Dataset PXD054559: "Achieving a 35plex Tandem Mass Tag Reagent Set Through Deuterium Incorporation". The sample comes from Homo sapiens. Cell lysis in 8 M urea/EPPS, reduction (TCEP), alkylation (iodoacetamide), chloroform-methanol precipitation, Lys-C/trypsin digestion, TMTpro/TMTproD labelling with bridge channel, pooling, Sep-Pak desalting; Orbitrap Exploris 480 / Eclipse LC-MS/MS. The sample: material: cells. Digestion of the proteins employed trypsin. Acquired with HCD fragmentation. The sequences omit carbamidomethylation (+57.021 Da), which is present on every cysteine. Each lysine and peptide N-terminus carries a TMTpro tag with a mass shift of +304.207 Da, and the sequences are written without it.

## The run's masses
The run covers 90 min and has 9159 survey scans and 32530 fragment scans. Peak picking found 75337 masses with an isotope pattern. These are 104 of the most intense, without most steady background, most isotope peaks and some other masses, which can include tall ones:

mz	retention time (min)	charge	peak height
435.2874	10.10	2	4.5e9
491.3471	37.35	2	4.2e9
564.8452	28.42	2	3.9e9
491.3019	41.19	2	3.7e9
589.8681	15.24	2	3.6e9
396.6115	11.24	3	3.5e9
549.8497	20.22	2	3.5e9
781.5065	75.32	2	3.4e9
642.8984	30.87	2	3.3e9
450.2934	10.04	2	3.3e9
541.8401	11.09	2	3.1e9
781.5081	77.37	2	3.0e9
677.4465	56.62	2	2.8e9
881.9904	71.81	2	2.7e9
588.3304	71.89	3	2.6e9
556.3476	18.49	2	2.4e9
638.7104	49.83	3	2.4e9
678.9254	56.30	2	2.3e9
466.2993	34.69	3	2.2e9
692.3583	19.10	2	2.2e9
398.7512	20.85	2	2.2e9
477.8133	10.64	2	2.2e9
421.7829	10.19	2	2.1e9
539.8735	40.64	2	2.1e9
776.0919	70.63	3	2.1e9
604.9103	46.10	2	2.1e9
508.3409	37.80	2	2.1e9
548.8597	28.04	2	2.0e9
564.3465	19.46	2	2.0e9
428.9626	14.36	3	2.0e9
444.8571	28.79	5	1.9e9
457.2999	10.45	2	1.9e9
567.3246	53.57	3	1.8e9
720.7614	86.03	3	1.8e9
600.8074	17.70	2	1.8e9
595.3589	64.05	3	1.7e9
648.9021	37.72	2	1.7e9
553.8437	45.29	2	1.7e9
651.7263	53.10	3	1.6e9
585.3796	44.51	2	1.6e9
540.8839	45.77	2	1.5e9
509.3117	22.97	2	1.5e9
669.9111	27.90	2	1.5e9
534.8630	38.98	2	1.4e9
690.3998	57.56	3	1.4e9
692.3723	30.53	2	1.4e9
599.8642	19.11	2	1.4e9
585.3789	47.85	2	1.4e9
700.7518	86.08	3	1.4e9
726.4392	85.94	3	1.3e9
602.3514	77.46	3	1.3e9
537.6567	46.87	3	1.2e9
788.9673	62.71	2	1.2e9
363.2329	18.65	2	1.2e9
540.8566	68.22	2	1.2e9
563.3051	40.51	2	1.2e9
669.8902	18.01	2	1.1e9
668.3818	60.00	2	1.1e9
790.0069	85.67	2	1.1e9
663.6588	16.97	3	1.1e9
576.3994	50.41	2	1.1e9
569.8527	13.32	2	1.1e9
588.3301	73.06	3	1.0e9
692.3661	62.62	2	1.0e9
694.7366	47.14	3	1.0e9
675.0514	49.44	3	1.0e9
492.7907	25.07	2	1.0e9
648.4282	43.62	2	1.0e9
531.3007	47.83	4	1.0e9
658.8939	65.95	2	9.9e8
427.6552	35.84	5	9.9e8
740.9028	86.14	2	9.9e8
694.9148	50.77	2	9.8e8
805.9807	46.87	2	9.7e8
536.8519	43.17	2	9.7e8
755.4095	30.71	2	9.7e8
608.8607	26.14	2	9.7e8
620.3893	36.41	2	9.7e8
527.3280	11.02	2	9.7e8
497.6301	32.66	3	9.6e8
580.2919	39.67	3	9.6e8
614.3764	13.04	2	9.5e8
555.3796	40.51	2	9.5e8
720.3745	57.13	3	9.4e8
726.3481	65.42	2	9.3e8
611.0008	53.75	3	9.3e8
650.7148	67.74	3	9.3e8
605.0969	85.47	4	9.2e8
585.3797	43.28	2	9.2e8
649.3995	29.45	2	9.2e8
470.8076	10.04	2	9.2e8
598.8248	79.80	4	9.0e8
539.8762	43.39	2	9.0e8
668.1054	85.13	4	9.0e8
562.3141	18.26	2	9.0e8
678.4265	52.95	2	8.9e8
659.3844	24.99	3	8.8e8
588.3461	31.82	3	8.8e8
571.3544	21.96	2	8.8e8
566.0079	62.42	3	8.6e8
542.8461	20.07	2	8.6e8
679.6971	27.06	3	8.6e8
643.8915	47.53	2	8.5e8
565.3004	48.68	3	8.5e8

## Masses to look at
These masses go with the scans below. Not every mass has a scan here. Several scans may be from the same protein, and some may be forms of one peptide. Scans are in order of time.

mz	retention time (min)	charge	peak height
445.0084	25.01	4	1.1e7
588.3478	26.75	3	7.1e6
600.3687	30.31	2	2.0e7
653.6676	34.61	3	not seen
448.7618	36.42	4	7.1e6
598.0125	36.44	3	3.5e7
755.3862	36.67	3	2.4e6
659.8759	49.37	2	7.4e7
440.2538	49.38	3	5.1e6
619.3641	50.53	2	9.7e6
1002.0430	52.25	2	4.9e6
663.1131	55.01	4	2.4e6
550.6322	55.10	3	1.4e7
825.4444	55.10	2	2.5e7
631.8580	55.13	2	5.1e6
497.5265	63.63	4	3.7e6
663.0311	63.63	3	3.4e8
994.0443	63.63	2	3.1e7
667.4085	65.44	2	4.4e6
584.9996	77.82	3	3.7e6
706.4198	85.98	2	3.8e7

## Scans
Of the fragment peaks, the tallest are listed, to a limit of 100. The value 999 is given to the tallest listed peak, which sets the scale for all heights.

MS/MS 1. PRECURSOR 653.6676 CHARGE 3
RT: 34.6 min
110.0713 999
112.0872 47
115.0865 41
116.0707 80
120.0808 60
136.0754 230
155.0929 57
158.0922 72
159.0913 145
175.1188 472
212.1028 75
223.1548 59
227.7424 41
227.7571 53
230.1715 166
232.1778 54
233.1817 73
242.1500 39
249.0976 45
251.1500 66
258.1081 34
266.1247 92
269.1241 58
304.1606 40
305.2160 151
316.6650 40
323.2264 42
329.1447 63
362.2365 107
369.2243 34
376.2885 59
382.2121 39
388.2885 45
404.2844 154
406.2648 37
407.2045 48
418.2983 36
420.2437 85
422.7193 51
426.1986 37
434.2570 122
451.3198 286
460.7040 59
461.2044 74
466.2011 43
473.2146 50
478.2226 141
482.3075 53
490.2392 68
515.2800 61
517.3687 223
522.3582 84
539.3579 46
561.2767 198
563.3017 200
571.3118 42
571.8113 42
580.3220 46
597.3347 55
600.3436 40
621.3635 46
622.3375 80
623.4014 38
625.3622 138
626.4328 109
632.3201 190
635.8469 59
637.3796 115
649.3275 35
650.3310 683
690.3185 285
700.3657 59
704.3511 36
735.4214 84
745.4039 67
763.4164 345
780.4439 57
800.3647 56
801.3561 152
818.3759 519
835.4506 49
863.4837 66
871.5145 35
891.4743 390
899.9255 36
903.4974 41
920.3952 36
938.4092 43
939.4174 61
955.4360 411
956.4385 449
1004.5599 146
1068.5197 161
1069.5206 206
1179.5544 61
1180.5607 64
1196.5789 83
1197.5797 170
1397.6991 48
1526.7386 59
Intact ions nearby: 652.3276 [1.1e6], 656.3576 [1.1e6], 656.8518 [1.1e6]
Explained peaks:
- 110.0713: imm. H
- 112.0872: imm. R-NH3
- 158.0922: y1-NH3
- 159.0913: imm. W
- 175.1188: y1
- 223.1548: internal LH-CO
- 242.1500: internal IQ
- 251.1500: internal LH
- 258.1081: internal QE
- 266.1247: internal HQ
- 304.1606: y2
- 305.2160: whole tag
- 329.1447: internal QEA
- 406.2648: a1
- 434.2570: b1
- 466.2011: internal HQEA
- 473.2146: y3-NH3
- 478.2226: y7^2+
- 490.2392: y3
- 561.2767: y4
- 563.3017: b2
- 571.3118: b7^2+
- 571.8113: b7^2+ M+1
- 622.3375: a3
- 632.3201: b3-H2O
- 650.3310: b3
- 690.3185: y5
- 735.4214: a4
- 745.4039: b4-H2O
- 763.4164: b4
- 800.3647: y6-H2O
- 801.3561: y6-NH3
- 818.3759: y6
- 863.4837: a5
- 891.4743: b5
- 938.4092: y7-NH3
- 955.4360: y7
- 956.4385: y7 M+1
- 1004.5599: b6
- 1068.5197: y8
- 1069.5206: y8 M+1
- 1179.5544: y9-NH3
- 1180.5607: y9-NH3 M+1
- 1196.5789: y9
Leading candidate: EESIQLHQEAWER
Match probability: 99%
Alternatives: none in contention
Protein: Regulator of nonsense transcripts 2 (UPF2, Q9HAU5)

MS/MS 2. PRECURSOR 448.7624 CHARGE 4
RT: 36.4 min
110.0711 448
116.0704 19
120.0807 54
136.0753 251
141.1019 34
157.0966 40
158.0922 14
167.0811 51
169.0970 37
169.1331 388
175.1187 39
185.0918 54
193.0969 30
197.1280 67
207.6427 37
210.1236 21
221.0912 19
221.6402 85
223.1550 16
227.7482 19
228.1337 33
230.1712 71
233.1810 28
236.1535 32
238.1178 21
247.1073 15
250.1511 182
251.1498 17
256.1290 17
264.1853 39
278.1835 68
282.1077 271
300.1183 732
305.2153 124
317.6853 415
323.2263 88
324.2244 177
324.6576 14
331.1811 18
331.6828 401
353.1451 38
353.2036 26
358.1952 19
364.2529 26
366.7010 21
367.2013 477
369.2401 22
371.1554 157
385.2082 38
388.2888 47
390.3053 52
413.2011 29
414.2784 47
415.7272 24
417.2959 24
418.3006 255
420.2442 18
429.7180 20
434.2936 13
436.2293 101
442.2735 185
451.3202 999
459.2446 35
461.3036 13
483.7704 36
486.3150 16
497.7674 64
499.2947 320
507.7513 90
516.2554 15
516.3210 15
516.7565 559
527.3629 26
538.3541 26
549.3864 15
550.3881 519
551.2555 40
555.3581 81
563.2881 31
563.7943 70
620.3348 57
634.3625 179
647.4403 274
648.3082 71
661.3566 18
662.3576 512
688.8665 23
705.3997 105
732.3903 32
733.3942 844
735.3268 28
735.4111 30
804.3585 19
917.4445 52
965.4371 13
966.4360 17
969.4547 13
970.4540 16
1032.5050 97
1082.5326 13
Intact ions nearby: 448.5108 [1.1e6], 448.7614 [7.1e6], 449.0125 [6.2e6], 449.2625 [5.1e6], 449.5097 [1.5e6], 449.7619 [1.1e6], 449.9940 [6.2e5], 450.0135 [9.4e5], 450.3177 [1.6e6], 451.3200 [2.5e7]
Explained peaks:
- 110.0711: imm. H
- 136.0753: imm. Y
- 141.1019: internal AP-CO
- 157.0966: internal PS-CO
- 167.0811: internal PS-H2O
- 169.0970: internal AP
- 169.1331: internal PV-CO
- 185.0918: internal PS
- 193.0969: internal GY-CO
- 197.1280: internal PV
- 221.0912: internal GY
- 221.6402: b1^2+
- 238.1178: internal APS-H2O
- 250.1511: b2^2+
- 256.1290: internal APS
- 282.1077: internal PSD-H2O
- 300.1183: internal PSD
- 305.2153: whole tag
- 324.2244: y3^2+
- 331.6828: b3^2+
- 358.1952: b4-H2O^2+
- 367.2013: b4^2+
- 371.1554: internal APSD
- 413.2011: internal PSDL
- 414.2784: a1
- 415.7272: b5^2+
- 434.2936: y1-NH3
- 442.2735: b1
- 451.3202: y1
- 459.2446: b6^2+
- 499.2947: b2
- 507.7513: b7-H2O^2+
- 516.7565: b7^2+
- 550.3881: y2
- 634.3625: a3
- 647.4403: y3
- 662.3576: b3
- 705.3997: a4
- 733.3942: b4
- 1032.5050: b7
Leading candidate: HGYAPSDLPVK
Match probability: 99%
Alternatives: none in contention
Protein: General transcription factor 3C polypeptide 5 (GTF3C5, Q9Y5Q8)

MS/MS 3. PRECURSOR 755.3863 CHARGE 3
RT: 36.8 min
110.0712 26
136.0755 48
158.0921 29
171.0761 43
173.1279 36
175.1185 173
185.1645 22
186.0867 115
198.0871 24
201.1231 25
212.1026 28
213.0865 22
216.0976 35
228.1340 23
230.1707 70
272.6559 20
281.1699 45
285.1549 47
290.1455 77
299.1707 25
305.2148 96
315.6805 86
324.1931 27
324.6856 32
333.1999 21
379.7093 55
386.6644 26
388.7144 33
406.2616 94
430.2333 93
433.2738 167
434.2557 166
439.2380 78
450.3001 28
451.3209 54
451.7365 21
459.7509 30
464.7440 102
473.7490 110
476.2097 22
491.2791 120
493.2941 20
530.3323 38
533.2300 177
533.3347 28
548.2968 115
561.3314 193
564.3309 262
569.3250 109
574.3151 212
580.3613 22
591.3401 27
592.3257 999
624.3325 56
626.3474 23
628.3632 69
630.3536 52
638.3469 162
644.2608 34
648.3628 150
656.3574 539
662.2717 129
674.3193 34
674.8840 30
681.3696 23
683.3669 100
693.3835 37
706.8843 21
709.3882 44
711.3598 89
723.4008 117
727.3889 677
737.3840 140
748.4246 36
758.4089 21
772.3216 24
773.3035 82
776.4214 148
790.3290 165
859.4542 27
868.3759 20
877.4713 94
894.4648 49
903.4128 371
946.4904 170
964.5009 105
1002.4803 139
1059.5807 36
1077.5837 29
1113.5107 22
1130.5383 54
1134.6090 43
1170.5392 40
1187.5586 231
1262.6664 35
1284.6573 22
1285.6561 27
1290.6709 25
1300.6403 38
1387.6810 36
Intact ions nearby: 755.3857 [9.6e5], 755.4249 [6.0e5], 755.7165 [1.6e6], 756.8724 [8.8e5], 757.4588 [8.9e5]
Explained peaks:
- 158.0921: y1-NH3
- 175.1185: y1
- 285.1549: internal GQV
- 290.1455: y2
- 299.1707: internal IGQ
- 305.2148: whole tag
- 386.6644: y7-H2O^2+
- 433.2738: b1
- 476.2097: y4
- 533.2300: y5
- 533.3347: a2
- 561.3314: b2
- 630.3536: b3-H2O
- 644.2608: y6-H2O
- 648.3628: b3
- 662.2717: y6
- 748.4246: a4
- 758.4089: b4-H2O
- 772.3216: y7-H2O
- 773.3035: y7-NH3
- 776.4214: b4
- 790.3290: y7
- 859.4542: b5-H2O
- 877.4713: b5
- 903.4128: y8
- 946.4904: b6-H2O
- 964.5009: b6
- 1002.4803: y9
- 1059.5807: b7-H2O
- 1077.5837: b7
- 1113.5107: y10-NH3
- 1130.5383: y10
- 1134.6090: b8
- 1170.5392: y11-NH3
- 1187.5586: y11
- 1262.6664: b9
- 1300.6403: y12
- 1387.6810: y13
Leading candidate: QQSQTSIGQVIQEGGEDR
Match probability: 99%
Alternatives: none in contention
Protein: Intraflagellar transport protein 81 homolog (IFT81, Q8WYA0)

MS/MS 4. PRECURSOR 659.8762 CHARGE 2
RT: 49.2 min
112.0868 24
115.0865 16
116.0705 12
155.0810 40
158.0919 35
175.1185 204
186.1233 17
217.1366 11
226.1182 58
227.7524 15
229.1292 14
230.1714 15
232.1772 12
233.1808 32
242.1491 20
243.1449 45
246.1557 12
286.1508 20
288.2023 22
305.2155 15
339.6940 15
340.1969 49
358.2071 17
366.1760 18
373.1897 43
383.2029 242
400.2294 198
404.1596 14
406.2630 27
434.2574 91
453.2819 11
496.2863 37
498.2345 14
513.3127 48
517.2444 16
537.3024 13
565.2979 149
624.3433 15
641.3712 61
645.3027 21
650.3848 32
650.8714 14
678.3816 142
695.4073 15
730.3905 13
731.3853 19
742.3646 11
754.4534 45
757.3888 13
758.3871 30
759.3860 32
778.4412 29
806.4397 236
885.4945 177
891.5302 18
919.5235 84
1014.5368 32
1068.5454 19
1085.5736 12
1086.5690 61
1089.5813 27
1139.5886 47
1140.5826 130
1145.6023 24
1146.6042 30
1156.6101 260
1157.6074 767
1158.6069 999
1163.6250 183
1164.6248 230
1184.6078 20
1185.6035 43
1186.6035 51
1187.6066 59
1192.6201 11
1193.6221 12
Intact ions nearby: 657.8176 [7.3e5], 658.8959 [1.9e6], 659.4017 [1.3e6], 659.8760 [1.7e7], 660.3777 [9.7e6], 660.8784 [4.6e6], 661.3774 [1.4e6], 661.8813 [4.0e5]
Explained peaks:
- 112.0868: imm. R-NH3
- 158.0919: y1-NH3
- 175.1185: y1
- 226.1182: internal PGA
- 229.1292: y2-NH3
- 246.1557: y2
- 286.1508: y3-NH3
- 305.2155: whole tag
- 373.1897: internal MIQ
- 383.2029: y4-NH3
- 400.2294: y4
- 406.2630: a1
- 434.2574: b1
- 496.2863: y5-NH3
- 513.3127: y5
- 537.3024: a2
- 565.2979: b2
- 624.3433: y6-NH3
- 641.3712: y6
- 650.3848: a3
- 650.8714: prec-H2O^2+
- 678.3816: b3
- 754.4534: y7
- 778.4412: a4
- 806.4397: b4
- 885.4945: y8
- 891.5302: a5
- 919.5235: b5
Leading candidate: EMIQLPGAR
Match probability: 99%
Alternatives: none in contention
Protein: NADPH:adrenodoxin oxidoreductase, mitochondrial (FDXR, P22570)

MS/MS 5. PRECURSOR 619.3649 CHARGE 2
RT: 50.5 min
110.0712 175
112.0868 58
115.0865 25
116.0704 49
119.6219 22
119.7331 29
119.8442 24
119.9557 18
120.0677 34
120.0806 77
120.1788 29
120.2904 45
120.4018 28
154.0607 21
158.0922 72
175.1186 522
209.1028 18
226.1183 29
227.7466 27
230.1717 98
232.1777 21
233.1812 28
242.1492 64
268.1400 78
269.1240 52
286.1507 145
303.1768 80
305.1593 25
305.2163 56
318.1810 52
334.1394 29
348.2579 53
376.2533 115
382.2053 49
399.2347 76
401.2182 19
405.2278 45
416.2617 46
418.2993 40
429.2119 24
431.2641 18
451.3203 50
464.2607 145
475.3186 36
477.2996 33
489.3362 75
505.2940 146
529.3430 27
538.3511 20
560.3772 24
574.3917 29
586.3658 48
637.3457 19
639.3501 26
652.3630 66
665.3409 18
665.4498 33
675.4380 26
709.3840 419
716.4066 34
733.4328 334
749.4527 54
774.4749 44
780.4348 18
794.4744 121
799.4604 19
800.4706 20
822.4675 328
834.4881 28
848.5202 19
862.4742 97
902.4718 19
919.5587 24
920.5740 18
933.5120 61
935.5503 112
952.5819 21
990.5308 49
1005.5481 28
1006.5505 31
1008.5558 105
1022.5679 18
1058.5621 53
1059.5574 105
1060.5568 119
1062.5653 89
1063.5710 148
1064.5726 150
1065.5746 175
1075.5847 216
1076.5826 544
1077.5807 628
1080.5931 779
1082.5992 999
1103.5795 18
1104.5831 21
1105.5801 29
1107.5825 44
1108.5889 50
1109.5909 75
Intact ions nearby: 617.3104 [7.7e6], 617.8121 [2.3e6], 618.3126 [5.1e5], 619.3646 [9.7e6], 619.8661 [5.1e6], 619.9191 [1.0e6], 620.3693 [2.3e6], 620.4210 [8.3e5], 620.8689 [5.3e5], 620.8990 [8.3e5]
Explained peaks:
- 112.0868: imm. R-NH3
- 120.0806: imm. F
- 158.0922: y1-NH3
- 175.1186: y1
- 286.1507: y2-NH3
- 303.1768: y2
- 305.2163: whole tag
- 318.1810: internal FGL
- 334.1394: internal EFG
- 348.2579: a1
- 376.2533: b1
- 399.2347: y3-NH3
- 416.2617: y3
- 431.2641: internal FGLL
- 477.2996: a2
- 505.2940: b2
- 529.3430: y4
- 586.3658: y5
- 652.3630: b3
- 709.3840: b4
- 716.4066: y6-NH3
- 733.4328: y6
- 794.4744: a5
- 822.4675: b5
- 862.4742: y7
- 935.5503: b6
Leading candidate: AEFGLLQR
Match probability: 99%
Alternatives: none in contention
Protein: Intraflagellar transport protein 81 homolog (IFT81, Q8WYA0)

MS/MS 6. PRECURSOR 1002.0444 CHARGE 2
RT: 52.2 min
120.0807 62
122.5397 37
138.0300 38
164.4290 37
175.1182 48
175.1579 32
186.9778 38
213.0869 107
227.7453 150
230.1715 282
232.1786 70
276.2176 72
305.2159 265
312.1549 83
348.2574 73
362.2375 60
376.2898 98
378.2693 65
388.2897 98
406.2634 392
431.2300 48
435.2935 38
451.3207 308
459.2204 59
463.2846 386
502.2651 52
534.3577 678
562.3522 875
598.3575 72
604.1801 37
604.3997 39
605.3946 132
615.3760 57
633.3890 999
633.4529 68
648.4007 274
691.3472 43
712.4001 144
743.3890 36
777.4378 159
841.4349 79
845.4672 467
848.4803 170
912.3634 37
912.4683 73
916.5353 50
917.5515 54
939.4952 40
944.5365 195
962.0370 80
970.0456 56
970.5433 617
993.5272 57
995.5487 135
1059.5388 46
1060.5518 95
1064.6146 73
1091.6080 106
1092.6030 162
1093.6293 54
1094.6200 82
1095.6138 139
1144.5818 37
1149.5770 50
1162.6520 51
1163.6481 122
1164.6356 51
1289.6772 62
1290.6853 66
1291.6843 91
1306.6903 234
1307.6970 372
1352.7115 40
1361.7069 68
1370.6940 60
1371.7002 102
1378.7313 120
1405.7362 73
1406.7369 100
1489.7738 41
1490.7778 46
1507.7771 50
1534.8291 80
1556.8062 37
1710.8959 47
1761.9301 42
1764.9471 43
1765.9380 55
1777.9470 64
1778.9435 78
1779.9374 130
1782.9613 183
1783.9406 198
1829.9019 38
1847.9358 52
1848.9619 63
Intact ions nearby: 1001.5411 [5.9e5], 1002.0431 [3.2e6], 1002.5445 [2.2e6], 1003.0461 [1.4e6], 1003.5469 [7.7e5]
Explained peaks:
- 120.0807: imm. F
- 213.0869: internal PD
- 305.2159: whole tag
- 312.1549: internal PDV
- 378.2693: a1
- 406.2634: b1
- 435.2935: a2
- 451.3207: y1
- 459.2204: internal PDVF
- 463.2846: b2
- 534.3577: a3
- 562.3522: b3
- 598.3575: y2
- 605.3946: a4
- 615.3760: b4-H2O
- 633.3890: b4
- 648.4007: y3-CH4SO
- 712.4001: y3
- 777.4378: y4-CH4SO
- 841.4349: y4
- 845.4672: b6
- 848.4803: y5-CH4SO
- 912.4683: y5
- 944.5365: b7
- 970.0456: prec-CH4SO^2+
- 993.5272: prec-NH3^2+
- 995.5487: y6-CH4SO
- 1059.5388: y6
- 1091.6080: b8
- 1094.6200: y7-CH4SO
- 1162.6520: b9
- 1291.6843: b10
- 1306.6903: y9-CH4SO
- 1307.6970: y9-CH4SO M+1
- 1370.6940: y9
- 1405.7362: b11
- 1406.7369: b11 M+1
Leading candidate: TGVAPDVFAENM[+15.9949]K
Match probability: 99%
Alternatives: none in contention
Protein: Hydroxymethylglutaryl-CoA synthase, cytoplasmic (HMGCS1, Q01581)

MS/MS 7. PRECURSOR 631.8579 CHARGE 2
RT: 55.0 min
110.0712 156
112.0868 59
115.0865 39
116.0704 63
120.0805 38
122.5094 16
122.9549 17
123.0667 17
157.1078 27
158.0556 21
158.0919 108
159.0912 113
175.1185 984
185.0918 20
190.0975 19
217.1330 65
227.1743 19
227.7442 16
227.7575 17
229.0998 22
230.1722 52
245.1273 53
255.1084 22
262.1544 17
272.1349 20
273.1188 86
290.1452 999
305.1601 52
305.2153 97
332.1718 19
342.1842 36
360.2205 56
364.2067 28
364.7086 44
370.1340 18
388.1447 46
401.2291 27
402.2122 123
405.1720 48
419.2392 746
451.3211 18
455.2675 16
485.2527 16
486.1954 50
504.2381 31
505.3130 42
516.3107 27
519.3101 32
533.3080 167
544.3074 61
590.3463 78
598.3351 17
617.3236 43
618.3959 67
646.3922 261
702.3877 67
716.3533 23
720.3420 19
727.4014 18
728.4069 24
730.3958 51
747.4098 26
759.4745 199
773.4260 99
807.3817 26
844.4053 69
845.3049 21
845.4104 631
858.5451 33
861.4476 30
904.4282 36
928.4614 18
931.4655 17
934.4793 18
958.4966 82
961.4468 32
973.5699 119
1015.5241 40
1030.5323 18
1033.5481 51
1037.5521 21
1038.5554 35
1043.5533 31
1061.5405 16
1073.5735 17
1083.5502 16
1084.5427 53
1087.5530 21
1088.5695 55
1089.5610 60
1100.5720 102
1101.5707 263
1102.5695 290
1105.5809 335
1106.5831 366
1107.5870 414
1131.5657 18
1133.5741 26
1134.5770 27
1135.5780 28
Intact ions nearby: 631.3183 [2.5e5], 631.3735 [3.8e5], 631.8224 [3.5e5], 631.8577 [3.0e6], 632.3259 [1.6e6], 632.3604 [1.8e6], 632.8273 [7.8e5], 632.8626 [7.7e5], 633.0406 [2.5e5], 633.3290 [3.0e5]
Explained peaks:
- 112.0868: imm. R-NH3
- 157.1078: y1-H2O
- 158.0919: y1-NH3
- 175.1185: y1
- 272.1349: y2-H2O
- 273.1188: y2-NH3
- 290.1452: y2
- 305.2153: whole tag
- 388.1447: y3-NH3
- 405.1720: y3
- 504.2381: y4
- 505.3130: a2
- 533.3080: b2
- 617.3236: y5
- 618.3959: a3
- 646.3922: b3
- 759.4745: b4
- 858.5451: b5
- 861.4476: y7
- 973.5699: b6
Leading candidate: PMLLVDDR
Match probability: 99%
Alternatives: none in contention
Protein: Haloacid dehalogenase-like hydrolase domain-containing protein 2 (HDHD2, Q9H0R4)

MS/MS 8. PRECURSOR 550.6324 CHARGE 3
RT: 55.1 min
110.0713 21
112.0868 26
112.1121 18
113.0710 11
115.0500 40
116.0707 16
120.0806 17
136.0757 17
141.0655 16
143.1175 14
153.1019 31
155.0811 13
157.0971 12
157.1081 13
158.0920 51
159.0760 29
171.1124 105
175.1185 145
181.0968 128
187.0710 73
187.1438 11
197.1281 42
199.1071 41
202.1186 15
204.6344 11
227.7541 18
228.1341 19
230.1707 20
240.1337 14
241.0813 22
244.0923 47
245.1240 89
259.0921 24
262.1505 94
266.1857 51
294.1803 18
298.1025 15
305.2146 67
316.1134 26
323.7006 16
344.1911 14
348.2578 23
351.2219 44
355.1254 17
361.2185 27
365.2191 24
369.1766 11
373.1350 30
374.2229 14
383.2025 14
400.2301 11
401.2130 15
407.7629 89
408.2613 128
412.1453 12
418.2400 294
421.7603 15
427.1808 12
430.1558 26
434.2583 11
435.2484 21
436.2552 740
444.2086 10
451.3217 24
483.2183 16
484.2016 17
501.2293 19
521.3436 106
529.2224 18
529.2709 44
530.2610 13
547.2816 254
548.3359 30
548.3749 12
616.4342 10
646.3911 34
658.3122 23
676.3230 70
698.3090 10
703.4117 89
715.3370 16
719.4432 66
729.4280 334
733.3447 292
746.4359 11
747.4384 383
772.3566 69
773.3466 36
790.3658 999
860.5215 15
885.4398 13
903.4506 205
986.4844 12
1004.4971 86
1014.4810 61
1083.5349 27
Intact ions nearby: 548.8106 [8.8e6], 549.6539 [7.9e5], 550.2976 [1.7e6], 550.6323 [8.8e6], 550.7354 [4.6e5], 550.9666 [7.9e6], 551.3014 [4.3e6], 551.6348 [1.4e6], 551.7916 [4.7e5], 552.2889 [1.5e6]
Explained peaks:
- 112.0868: imm. R-NH3
- 115.0500: internal GG
- 143.1175: internal LG-CO
- 157.0971: internal GV
- 157.1081: y1-H2O
- 158.0920: y1-NH3
- 159.0760: internal GE-CO
- 171.1124: internal LG
- 175.1185: y1
- 181.0968: internal PT-H2O
- 187.0710: internal GE
- 199.1071: internal PT
- 228.1341: internal LGG
- 241.0813: internal EE-H2O
- 244.0923: internal GGE
- 245.1240: y2-NH3
- 259.0921: internal EE
- 262.1505: y2
- 298.1025: internal GEE-H2O
- 305.2146: whole tag
- 316.1134: internal GEE
- 344.1911: y3-NH3
- 361.2185: y3
- 373.1350: internal GGEE
- 400.2301: y4-H2O
- 401.2130: y4-NH3
- 408.2613: a1
- 418.2400: y4
- 436.2552: b1
- 521.3436: a2
- 529.2709: y5-H2O
- 530.2610: y5-NH3
- 547.2816: y5
- 646.3911: b3
- 658.3122: y6-H2O
- 676.3230: y6
- 715.3370: y7-H2O
- 719.4432: a4
- 729.4280: b4-H2O
- 733.3447: y7
- 747.4384: b4
- 772.3566: y8-H2O
- 773.3466: y8-NH3
- 790.3658: y8
- 860.5215: b5
- 885.4398: y9-H2O
- 903.4506: y9
- 986.4844: y10-H2O
- 1004.4971: y10
- 1083.5349: y11-H2O
Leading candidate: MLPTLGGEEGVSR
Match probability: 99%
Alternatives: none in contention
Protein: General transcription factor 3C polypeptide 5 (GTF3C5, Q9Y5Q8)

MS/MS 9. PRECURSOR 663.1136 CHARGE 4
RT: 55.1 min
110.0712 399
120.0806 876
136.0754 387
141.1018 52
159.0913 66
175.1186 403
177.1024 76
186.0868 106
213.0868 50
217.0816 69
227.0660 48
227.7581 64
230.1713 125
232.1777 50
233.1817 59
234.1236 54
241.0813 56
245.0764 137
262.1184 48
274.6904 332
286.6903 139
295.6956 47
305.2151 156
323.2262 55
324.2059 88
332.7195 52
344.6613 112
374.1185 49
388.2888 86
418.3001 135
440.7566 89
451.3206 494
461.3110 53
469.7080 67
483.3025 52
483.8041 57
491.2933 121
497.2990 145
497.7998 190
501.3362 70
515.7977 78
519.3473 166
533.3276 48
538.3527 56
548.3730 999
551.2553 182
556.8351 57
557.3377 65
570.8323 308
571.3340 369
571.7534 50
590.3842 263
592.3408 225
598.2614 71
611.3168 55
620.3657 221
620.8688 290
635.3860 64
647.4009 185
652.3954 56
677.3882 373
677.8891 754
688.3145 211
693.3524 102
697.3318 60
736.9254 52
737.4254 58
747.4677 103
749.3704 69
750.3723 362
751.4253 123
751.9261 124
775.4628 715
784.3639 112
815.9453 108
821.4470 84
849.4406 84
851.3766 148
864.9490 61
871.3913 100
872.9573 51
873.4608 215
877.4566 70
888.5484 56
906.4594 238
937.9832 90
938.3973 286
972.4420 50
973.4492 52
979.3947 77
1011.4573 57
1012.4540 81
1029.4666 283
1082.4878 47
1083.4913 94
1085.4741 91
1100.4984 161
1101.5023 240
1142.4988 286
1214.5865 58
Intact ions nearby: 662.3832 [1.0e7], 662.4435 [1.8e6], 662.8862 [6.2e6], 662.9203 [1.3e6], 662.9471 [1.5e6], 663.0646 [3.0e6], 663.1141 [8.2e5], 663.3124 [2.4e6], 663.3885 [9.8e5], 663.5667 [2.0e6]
Explained peaks:
- 110.0712: imm. H
- 120.0806: imm. F
- 274.6904: y2^2+
- 305.2151: whole tag
- 374.1185: internal EDE
- 440.7566: b5^2+
- 451.3206: y1
- 461.3110: b1
- 497.2990: b6^2+
- 548.3730: y2
- 570.8323: b7^2+
- 571.3340: b7^2+ M+1
- 620.3657: b8^2+
- 620.8688: b8^2+ M+1
- 677.3882: b9^2+
- 872.9573: b12^2+
Leading candidate: RPHNAIFVNFEDEEVPK
Match probability: 99%
Alternatives: none in contention
Protein: General transcription factor 3C polypeptide 5 (GTF3C5, Q9Y5Q8)

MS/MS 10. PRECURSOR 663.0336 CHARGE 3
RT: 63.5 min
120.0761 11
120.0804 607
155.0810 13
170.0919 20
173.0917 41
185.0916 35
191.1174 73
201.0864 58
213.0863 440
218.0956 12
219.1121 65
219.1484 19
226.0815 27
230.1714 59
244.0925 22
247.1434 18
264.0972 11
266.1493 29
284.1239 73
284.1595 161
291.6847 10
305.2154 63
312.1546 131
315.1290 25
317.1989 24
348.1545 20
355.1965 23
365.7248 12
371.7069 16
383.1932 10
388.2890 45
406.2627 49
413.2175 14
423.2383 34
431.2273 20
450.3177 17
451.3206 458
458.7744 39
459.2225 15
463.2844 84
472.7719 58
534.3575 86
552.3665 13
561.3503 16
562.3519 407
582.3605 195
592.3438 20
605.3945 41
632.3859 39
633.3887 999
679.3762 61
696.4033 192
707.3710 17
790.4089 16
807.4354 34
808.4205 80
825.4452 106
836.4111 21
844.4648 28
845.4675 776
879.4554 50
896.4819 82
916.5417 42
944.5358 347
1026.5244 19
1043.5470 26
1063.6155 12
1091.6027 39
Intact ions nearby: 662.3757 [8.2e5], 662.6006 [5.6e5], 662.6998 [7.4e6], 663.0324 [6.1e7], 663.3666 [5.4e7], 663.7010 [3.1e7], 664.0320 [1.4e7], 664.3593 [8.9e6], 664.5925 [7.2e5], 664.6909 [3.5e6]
Against scan 6, the neutral mass is about 16.00 Da lighter. Recurring here: scan 6's b1, b2, b3, b4, b6, b7, b8 and y1. Moved by the same mass: scan 6's y2 to 582.3605, y3 to 696.4033, y4 to 825.4452, y5 to 896.4819, y6 to 1043.5470.
Explained peaks:
- 120.0804: imm. F
- 173.0917: internal AE-CO
- 185.0916: internal PD-CO
- 191.1174: internal FA-CO
- 201.0864: internal AE
- 213.0863: internal PD
- 219.1121: internal FA
- 219.1484: internal VF-CO
- 226.0815: internal EN-H2O
- 244.0925: internal EN
- 247.1434: internal VF
- 284.1239: internal APD
- 291.6847: y2^2+
- 305.2154: whole tag
- 312.1546: internal PDV
- 315.1290: internal AEN
- 348.1545: internal FAE
- 383.1932: internal VAPD
- 406.2627: b1
- 451.3206: y1
- 459.2225: internal PDVF
- 463.2844: b2
- 534.3575: a3
- 562.3519: b3
- 582.3605: y2
- 605.3945: a4
- 633.3887: b4
- 679.3762: y3-NH3
- 696.4033: y3
- 807.4354: y4-H2O
- 808.4205: y4-NH3
- 825.4452: y4
- 845.4675: b6
- 879.4554: y5-NH3
- 896.4819: y5
- 916.5417: a7
- 944.5358: b7
- 1026.5244: y6-NH3
- 1043.5470: y6
- 1063.6155: a8
- 1091.6027: b8
Leading candidate: TGVAPDVFAENMK
Match probability: 99%
Alternatives: none in contention
Protein: Hydroxymethylglutaryl-CoA synthase, cytoplasmic (HMGCS1, Q01581)

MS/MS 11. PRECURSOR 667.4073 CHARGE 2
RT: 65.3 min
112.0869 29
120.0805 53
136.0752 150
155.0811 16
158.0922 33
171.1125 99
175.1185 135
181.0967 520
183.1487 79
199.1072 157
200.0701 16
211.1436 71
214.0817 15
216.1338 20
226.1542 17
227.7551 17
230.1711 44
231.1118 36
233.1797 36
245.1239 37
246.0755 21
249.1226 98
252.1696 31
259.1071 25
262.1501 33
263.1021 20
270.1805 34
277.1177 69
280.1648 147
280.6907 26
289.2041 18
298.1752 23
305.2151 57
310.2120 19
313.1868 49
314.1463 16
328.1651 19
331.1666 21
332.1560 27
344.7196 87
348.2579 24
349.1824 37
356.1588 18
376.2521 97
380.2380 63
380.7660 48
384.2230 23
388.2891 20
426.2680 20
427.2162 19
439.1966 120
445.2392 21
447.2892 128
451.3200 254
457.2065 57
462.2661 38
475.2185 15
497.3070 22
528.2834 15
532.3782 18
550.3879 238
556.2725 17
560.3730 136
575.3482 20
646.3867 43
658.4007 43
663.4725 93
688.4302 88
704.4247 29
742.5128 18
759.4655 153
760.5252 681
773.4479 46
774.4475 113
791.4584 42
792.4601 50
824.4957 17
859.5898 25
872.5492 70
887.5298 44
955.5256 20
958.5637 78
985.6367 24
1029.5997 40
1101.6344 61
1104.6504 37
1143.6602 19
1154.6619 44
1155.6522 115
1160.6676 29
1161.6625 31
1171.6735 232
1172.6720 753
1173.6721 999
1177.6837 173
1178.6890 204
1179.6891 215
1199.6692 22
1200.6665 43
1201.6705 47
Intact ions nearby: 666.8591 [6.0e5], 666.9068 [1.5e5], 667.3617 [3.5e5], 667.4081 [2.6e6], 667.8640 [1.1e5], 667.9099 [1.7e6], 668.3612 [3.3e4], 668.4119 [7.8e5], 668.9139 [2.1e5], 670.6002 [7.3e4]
Explained peaks:
- 112.0869: imm. R-NH3
- 158.0922: y1-NH3
- 175.1185: y1
- 245.1239: y2-NH3
- 262.1501: y2
- 305.2151: whole tag
- 331.1666: y3-H2O
- 332.1560: y3-NH3
- 348.2579: a1
- 349.1824: y3
- 376.2521: b1
- 445.2392: y4-NH3
- 447.2892: b2
- 462.2661: y4
- 532.3782: a3
- 560.3730: b3
- 575.3482: y5
- 646.3867: y6
- 658.4007: prec-H2O^2+
- 688.4302: b4
- 759.4655: b5
- 774.4475: y7
- 872.5492: b6
- 887.5298: y8
- 958.5637: y9
- 985.6367: b7
Leading candidate: AAIQALLSSR
Match probability: 99%
Alternatives: none in contention
Protein: NADPH:adrenodoxin oxidoreductase, mitochondrial (FDXR, P22570)

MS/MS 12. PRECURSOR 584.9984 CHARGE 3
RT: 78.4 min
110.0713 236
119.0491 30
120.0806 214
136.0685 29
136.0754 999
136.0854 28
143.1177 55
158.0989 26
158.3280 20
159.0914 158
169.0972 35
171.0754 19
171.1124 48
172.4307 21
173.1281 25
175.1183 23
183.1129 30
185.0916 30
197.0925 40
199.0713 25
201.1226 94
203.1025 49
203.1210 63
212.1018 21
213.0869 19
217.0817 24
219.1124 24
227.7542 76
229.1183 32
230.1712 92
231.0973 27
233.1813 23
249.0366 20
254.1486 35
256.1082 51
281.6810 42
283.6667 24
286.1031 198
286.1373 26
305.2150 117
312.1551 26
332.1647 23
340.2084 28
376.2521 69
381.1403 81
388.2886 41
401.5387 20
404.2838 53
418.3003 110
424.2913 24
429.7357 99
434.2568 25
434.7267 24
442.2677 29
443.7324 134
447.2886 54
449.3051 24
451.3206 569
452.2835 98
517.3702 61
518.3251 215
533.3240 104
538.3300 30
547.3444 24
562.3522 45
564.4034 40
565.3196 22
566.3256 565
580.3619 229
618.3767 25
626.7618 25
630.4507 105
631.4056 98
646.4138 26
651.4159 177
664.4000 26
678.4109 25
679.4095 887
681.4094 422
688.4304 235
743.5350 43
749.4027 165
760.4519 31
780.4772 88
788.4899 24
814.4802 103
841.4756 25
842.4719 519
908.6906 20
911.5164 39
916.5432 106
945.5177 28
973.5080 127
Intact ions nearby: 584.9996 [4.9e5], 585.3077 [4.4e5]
Explained peaks:
- 120.0806: imm. F
- 136.0754: imm. Y
- 173.1281: internal VT-CO
- 183.1129: internal VT-H2O
- 201.1226: internal VT
- 203.1025: internal TE-CO
- 213.0869: internal TE-H2O
- 231.0973: internal TE
- 281.6810: y2-H2O^2+
- 305.2150: whole tag
- 332.1647: internal MVT
- 424.2913: a1
- 451.3206: y1
- 452.2835: b1
- 538.3300: a2
- 562.3522: y2-H2O
- 566.3256: b2
- 580.3619: y2
- 651.4159: a3
- 679.4095: b3
- 681.4094: y3
- 780.4772: y4
- 814.4802: a4
- 842.4719: b4
- 911.5164: y5
- 945.5177: a5
- 973.5080: b5
Leading candidate: FNLYMVTEK
Match probability: 99%
Alternatives: none in contention
Protein: Intraflagellar transport protein 81 homolog (IFT81, Q8WYA0)

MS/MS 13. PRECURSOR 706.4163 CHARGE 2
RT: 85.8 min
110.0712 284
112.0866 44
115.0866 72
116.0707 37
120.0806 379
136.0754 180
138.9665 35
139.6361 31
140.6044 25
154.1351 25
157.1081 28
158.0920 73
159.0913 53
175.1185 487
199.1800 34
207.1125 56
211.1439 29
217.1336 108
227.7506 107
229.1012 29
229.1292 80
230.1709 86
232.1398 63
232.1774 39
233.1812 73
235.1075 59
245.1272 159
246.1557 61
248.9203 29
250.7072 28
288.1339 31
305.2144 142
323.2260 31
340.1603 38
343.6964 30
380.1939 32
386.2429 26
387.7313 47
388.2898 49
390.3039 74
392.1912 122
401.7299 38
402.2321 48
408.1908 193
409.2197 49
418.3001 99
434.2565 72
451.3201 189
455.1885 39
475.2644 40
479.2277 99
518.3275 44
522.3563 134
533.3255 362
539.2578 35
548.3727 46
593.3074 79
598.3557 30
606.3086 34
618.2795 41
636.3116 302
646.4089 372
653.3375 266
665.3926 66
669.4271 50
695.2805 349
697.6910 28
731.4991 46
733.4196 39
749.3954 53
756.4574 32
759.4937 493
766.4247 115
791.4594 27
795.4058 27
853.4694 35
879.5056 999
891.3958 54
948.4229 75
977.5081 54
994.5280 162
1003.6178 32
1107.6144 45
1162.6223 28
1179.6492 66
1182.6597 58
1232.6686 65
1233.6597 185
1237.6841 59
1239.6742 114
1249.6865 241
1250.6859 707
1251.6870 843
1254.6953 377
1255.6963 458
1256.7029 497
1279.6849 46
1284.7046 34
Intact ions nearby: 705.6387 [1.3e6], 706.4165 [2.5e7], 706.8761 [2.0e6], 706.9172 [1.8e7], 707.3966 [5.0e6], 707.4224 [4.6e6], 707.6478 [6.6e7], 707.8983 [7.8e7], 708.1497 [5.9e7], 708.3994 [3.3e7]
Explained peaks:
- 112.0866: imm. R-NH3
- 120.0806: imm. F
- 136.0754: imm. Y
- 157.1081: y1-H2O
- 158.0920: y1-NH3
- 175.1185: y1
- 229.1292: y2-NH3
- 246.1557: y2
- 305.2144: whole tag
- 390.3039: a1
- 392.1912: y3-NH3
- 408.1908: internal PFY
- 409.2197: y3
- 418.3001: b1
- 479.2277: internal PFYA
- 533.3255: b2
- 539.2578: y4-NH3
- 636.3116: y5-NH3
- 646.4089: b3
- 653.3375: y5
- 731.4991: a4
- 749.3954: y6-NH3
- 759.4937: b4
- 766.4247: y6
- 879.5056: y7
- 977.5081: y8-NH3
- 994.5280: y8
- 1003.6178: b6
Leading candidate: LDLLPFYAR
Match probability: 99%
Alternatives: none in contention
Protein: Regulator of nonsense transcripts 2 (UPF2, Q9HAU5)

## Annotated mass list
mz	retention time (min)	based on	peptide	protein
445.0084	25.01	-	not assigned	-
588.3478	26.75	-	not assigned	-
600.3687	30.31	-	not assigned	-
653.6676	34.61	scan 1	EESIQLHQEAWER	UPF2
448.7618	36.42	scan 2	HGYAPSDLPVK	GTF3C5
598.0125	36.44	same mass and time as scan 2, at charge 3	HGYAPSDLPVK	GTF3C5
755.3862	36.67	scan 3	QQSQTSIGQVIQEGGEDR	IFT81
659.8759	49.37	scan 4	EMIQLPGAR	FDXR
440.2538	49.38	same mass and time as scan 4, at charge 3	EMIQLPGAR	FDXR
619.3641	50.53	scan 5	AEFGLLQR	IFT81
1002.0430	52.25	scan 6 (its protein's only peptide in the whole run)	TGVAPDVFAENM[+15.9949]K	HMGCS1 (rests on one peptide)
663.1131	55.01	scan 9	RPHNAIFVNFEDEEVPK	GTF3C5
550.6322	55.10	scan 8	MLPTLGGEEGVSR	GTF3C5
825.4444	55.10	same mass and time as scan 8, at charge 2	MLPTLGGEEGVSR	GTF3C5
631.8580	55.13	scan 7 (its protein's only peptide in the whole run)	PMLLVDDR	HDHD2 (rests on one peptide)
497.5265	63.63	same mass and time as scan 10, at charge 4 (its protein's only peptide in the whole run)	TGVAPDVFAENMK	HMGCS1 (rests on one peptide)
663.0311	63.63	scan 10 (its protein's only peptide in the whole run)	TGVAPDVFAENMK	HMGCS1 (rests on one peptide)
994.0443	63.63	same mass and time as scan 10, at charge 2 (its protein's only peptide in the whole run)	TGVAPDVFAENMK	HMGCS1 (rests on one peptide)
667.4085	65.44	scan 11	AAIQALLSSR	FDXR
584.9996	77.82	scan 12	FNLYMVTEK	IFT81
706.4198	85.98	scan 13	LDLLPFYAR	UPF2

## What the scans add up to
- Scans 1 and 13: 2 peptides of Regulator of nonsense transcripts 2 (UPF2, Q9HAU5). These scans cover residues 125-137 and 616-624 of its 1272 residues.
- Scans 2, 8 and 9: 3 peptides of General transcription factor 3C polypeptide 5 (GTF3C5, Q9Y5Q8). These scans cover residues 39-51, 212-228 and 329-339 of its 519 residues.
- Scans 3, 5 and 12: 3 peptides of Intraflagellar transport protein 81 homolog (IFT81, Q8WYA0). These scans cover residues 272-280, 423-430 and 656-673 of its 676 residues.
- Scans 4 and 11: 2 peptides of NADPH:adrenodoxin oxidoreductase, mitochondrial (FDXR, P22570). These scans cover residues 243-251 and 439-448 of its 491 residues.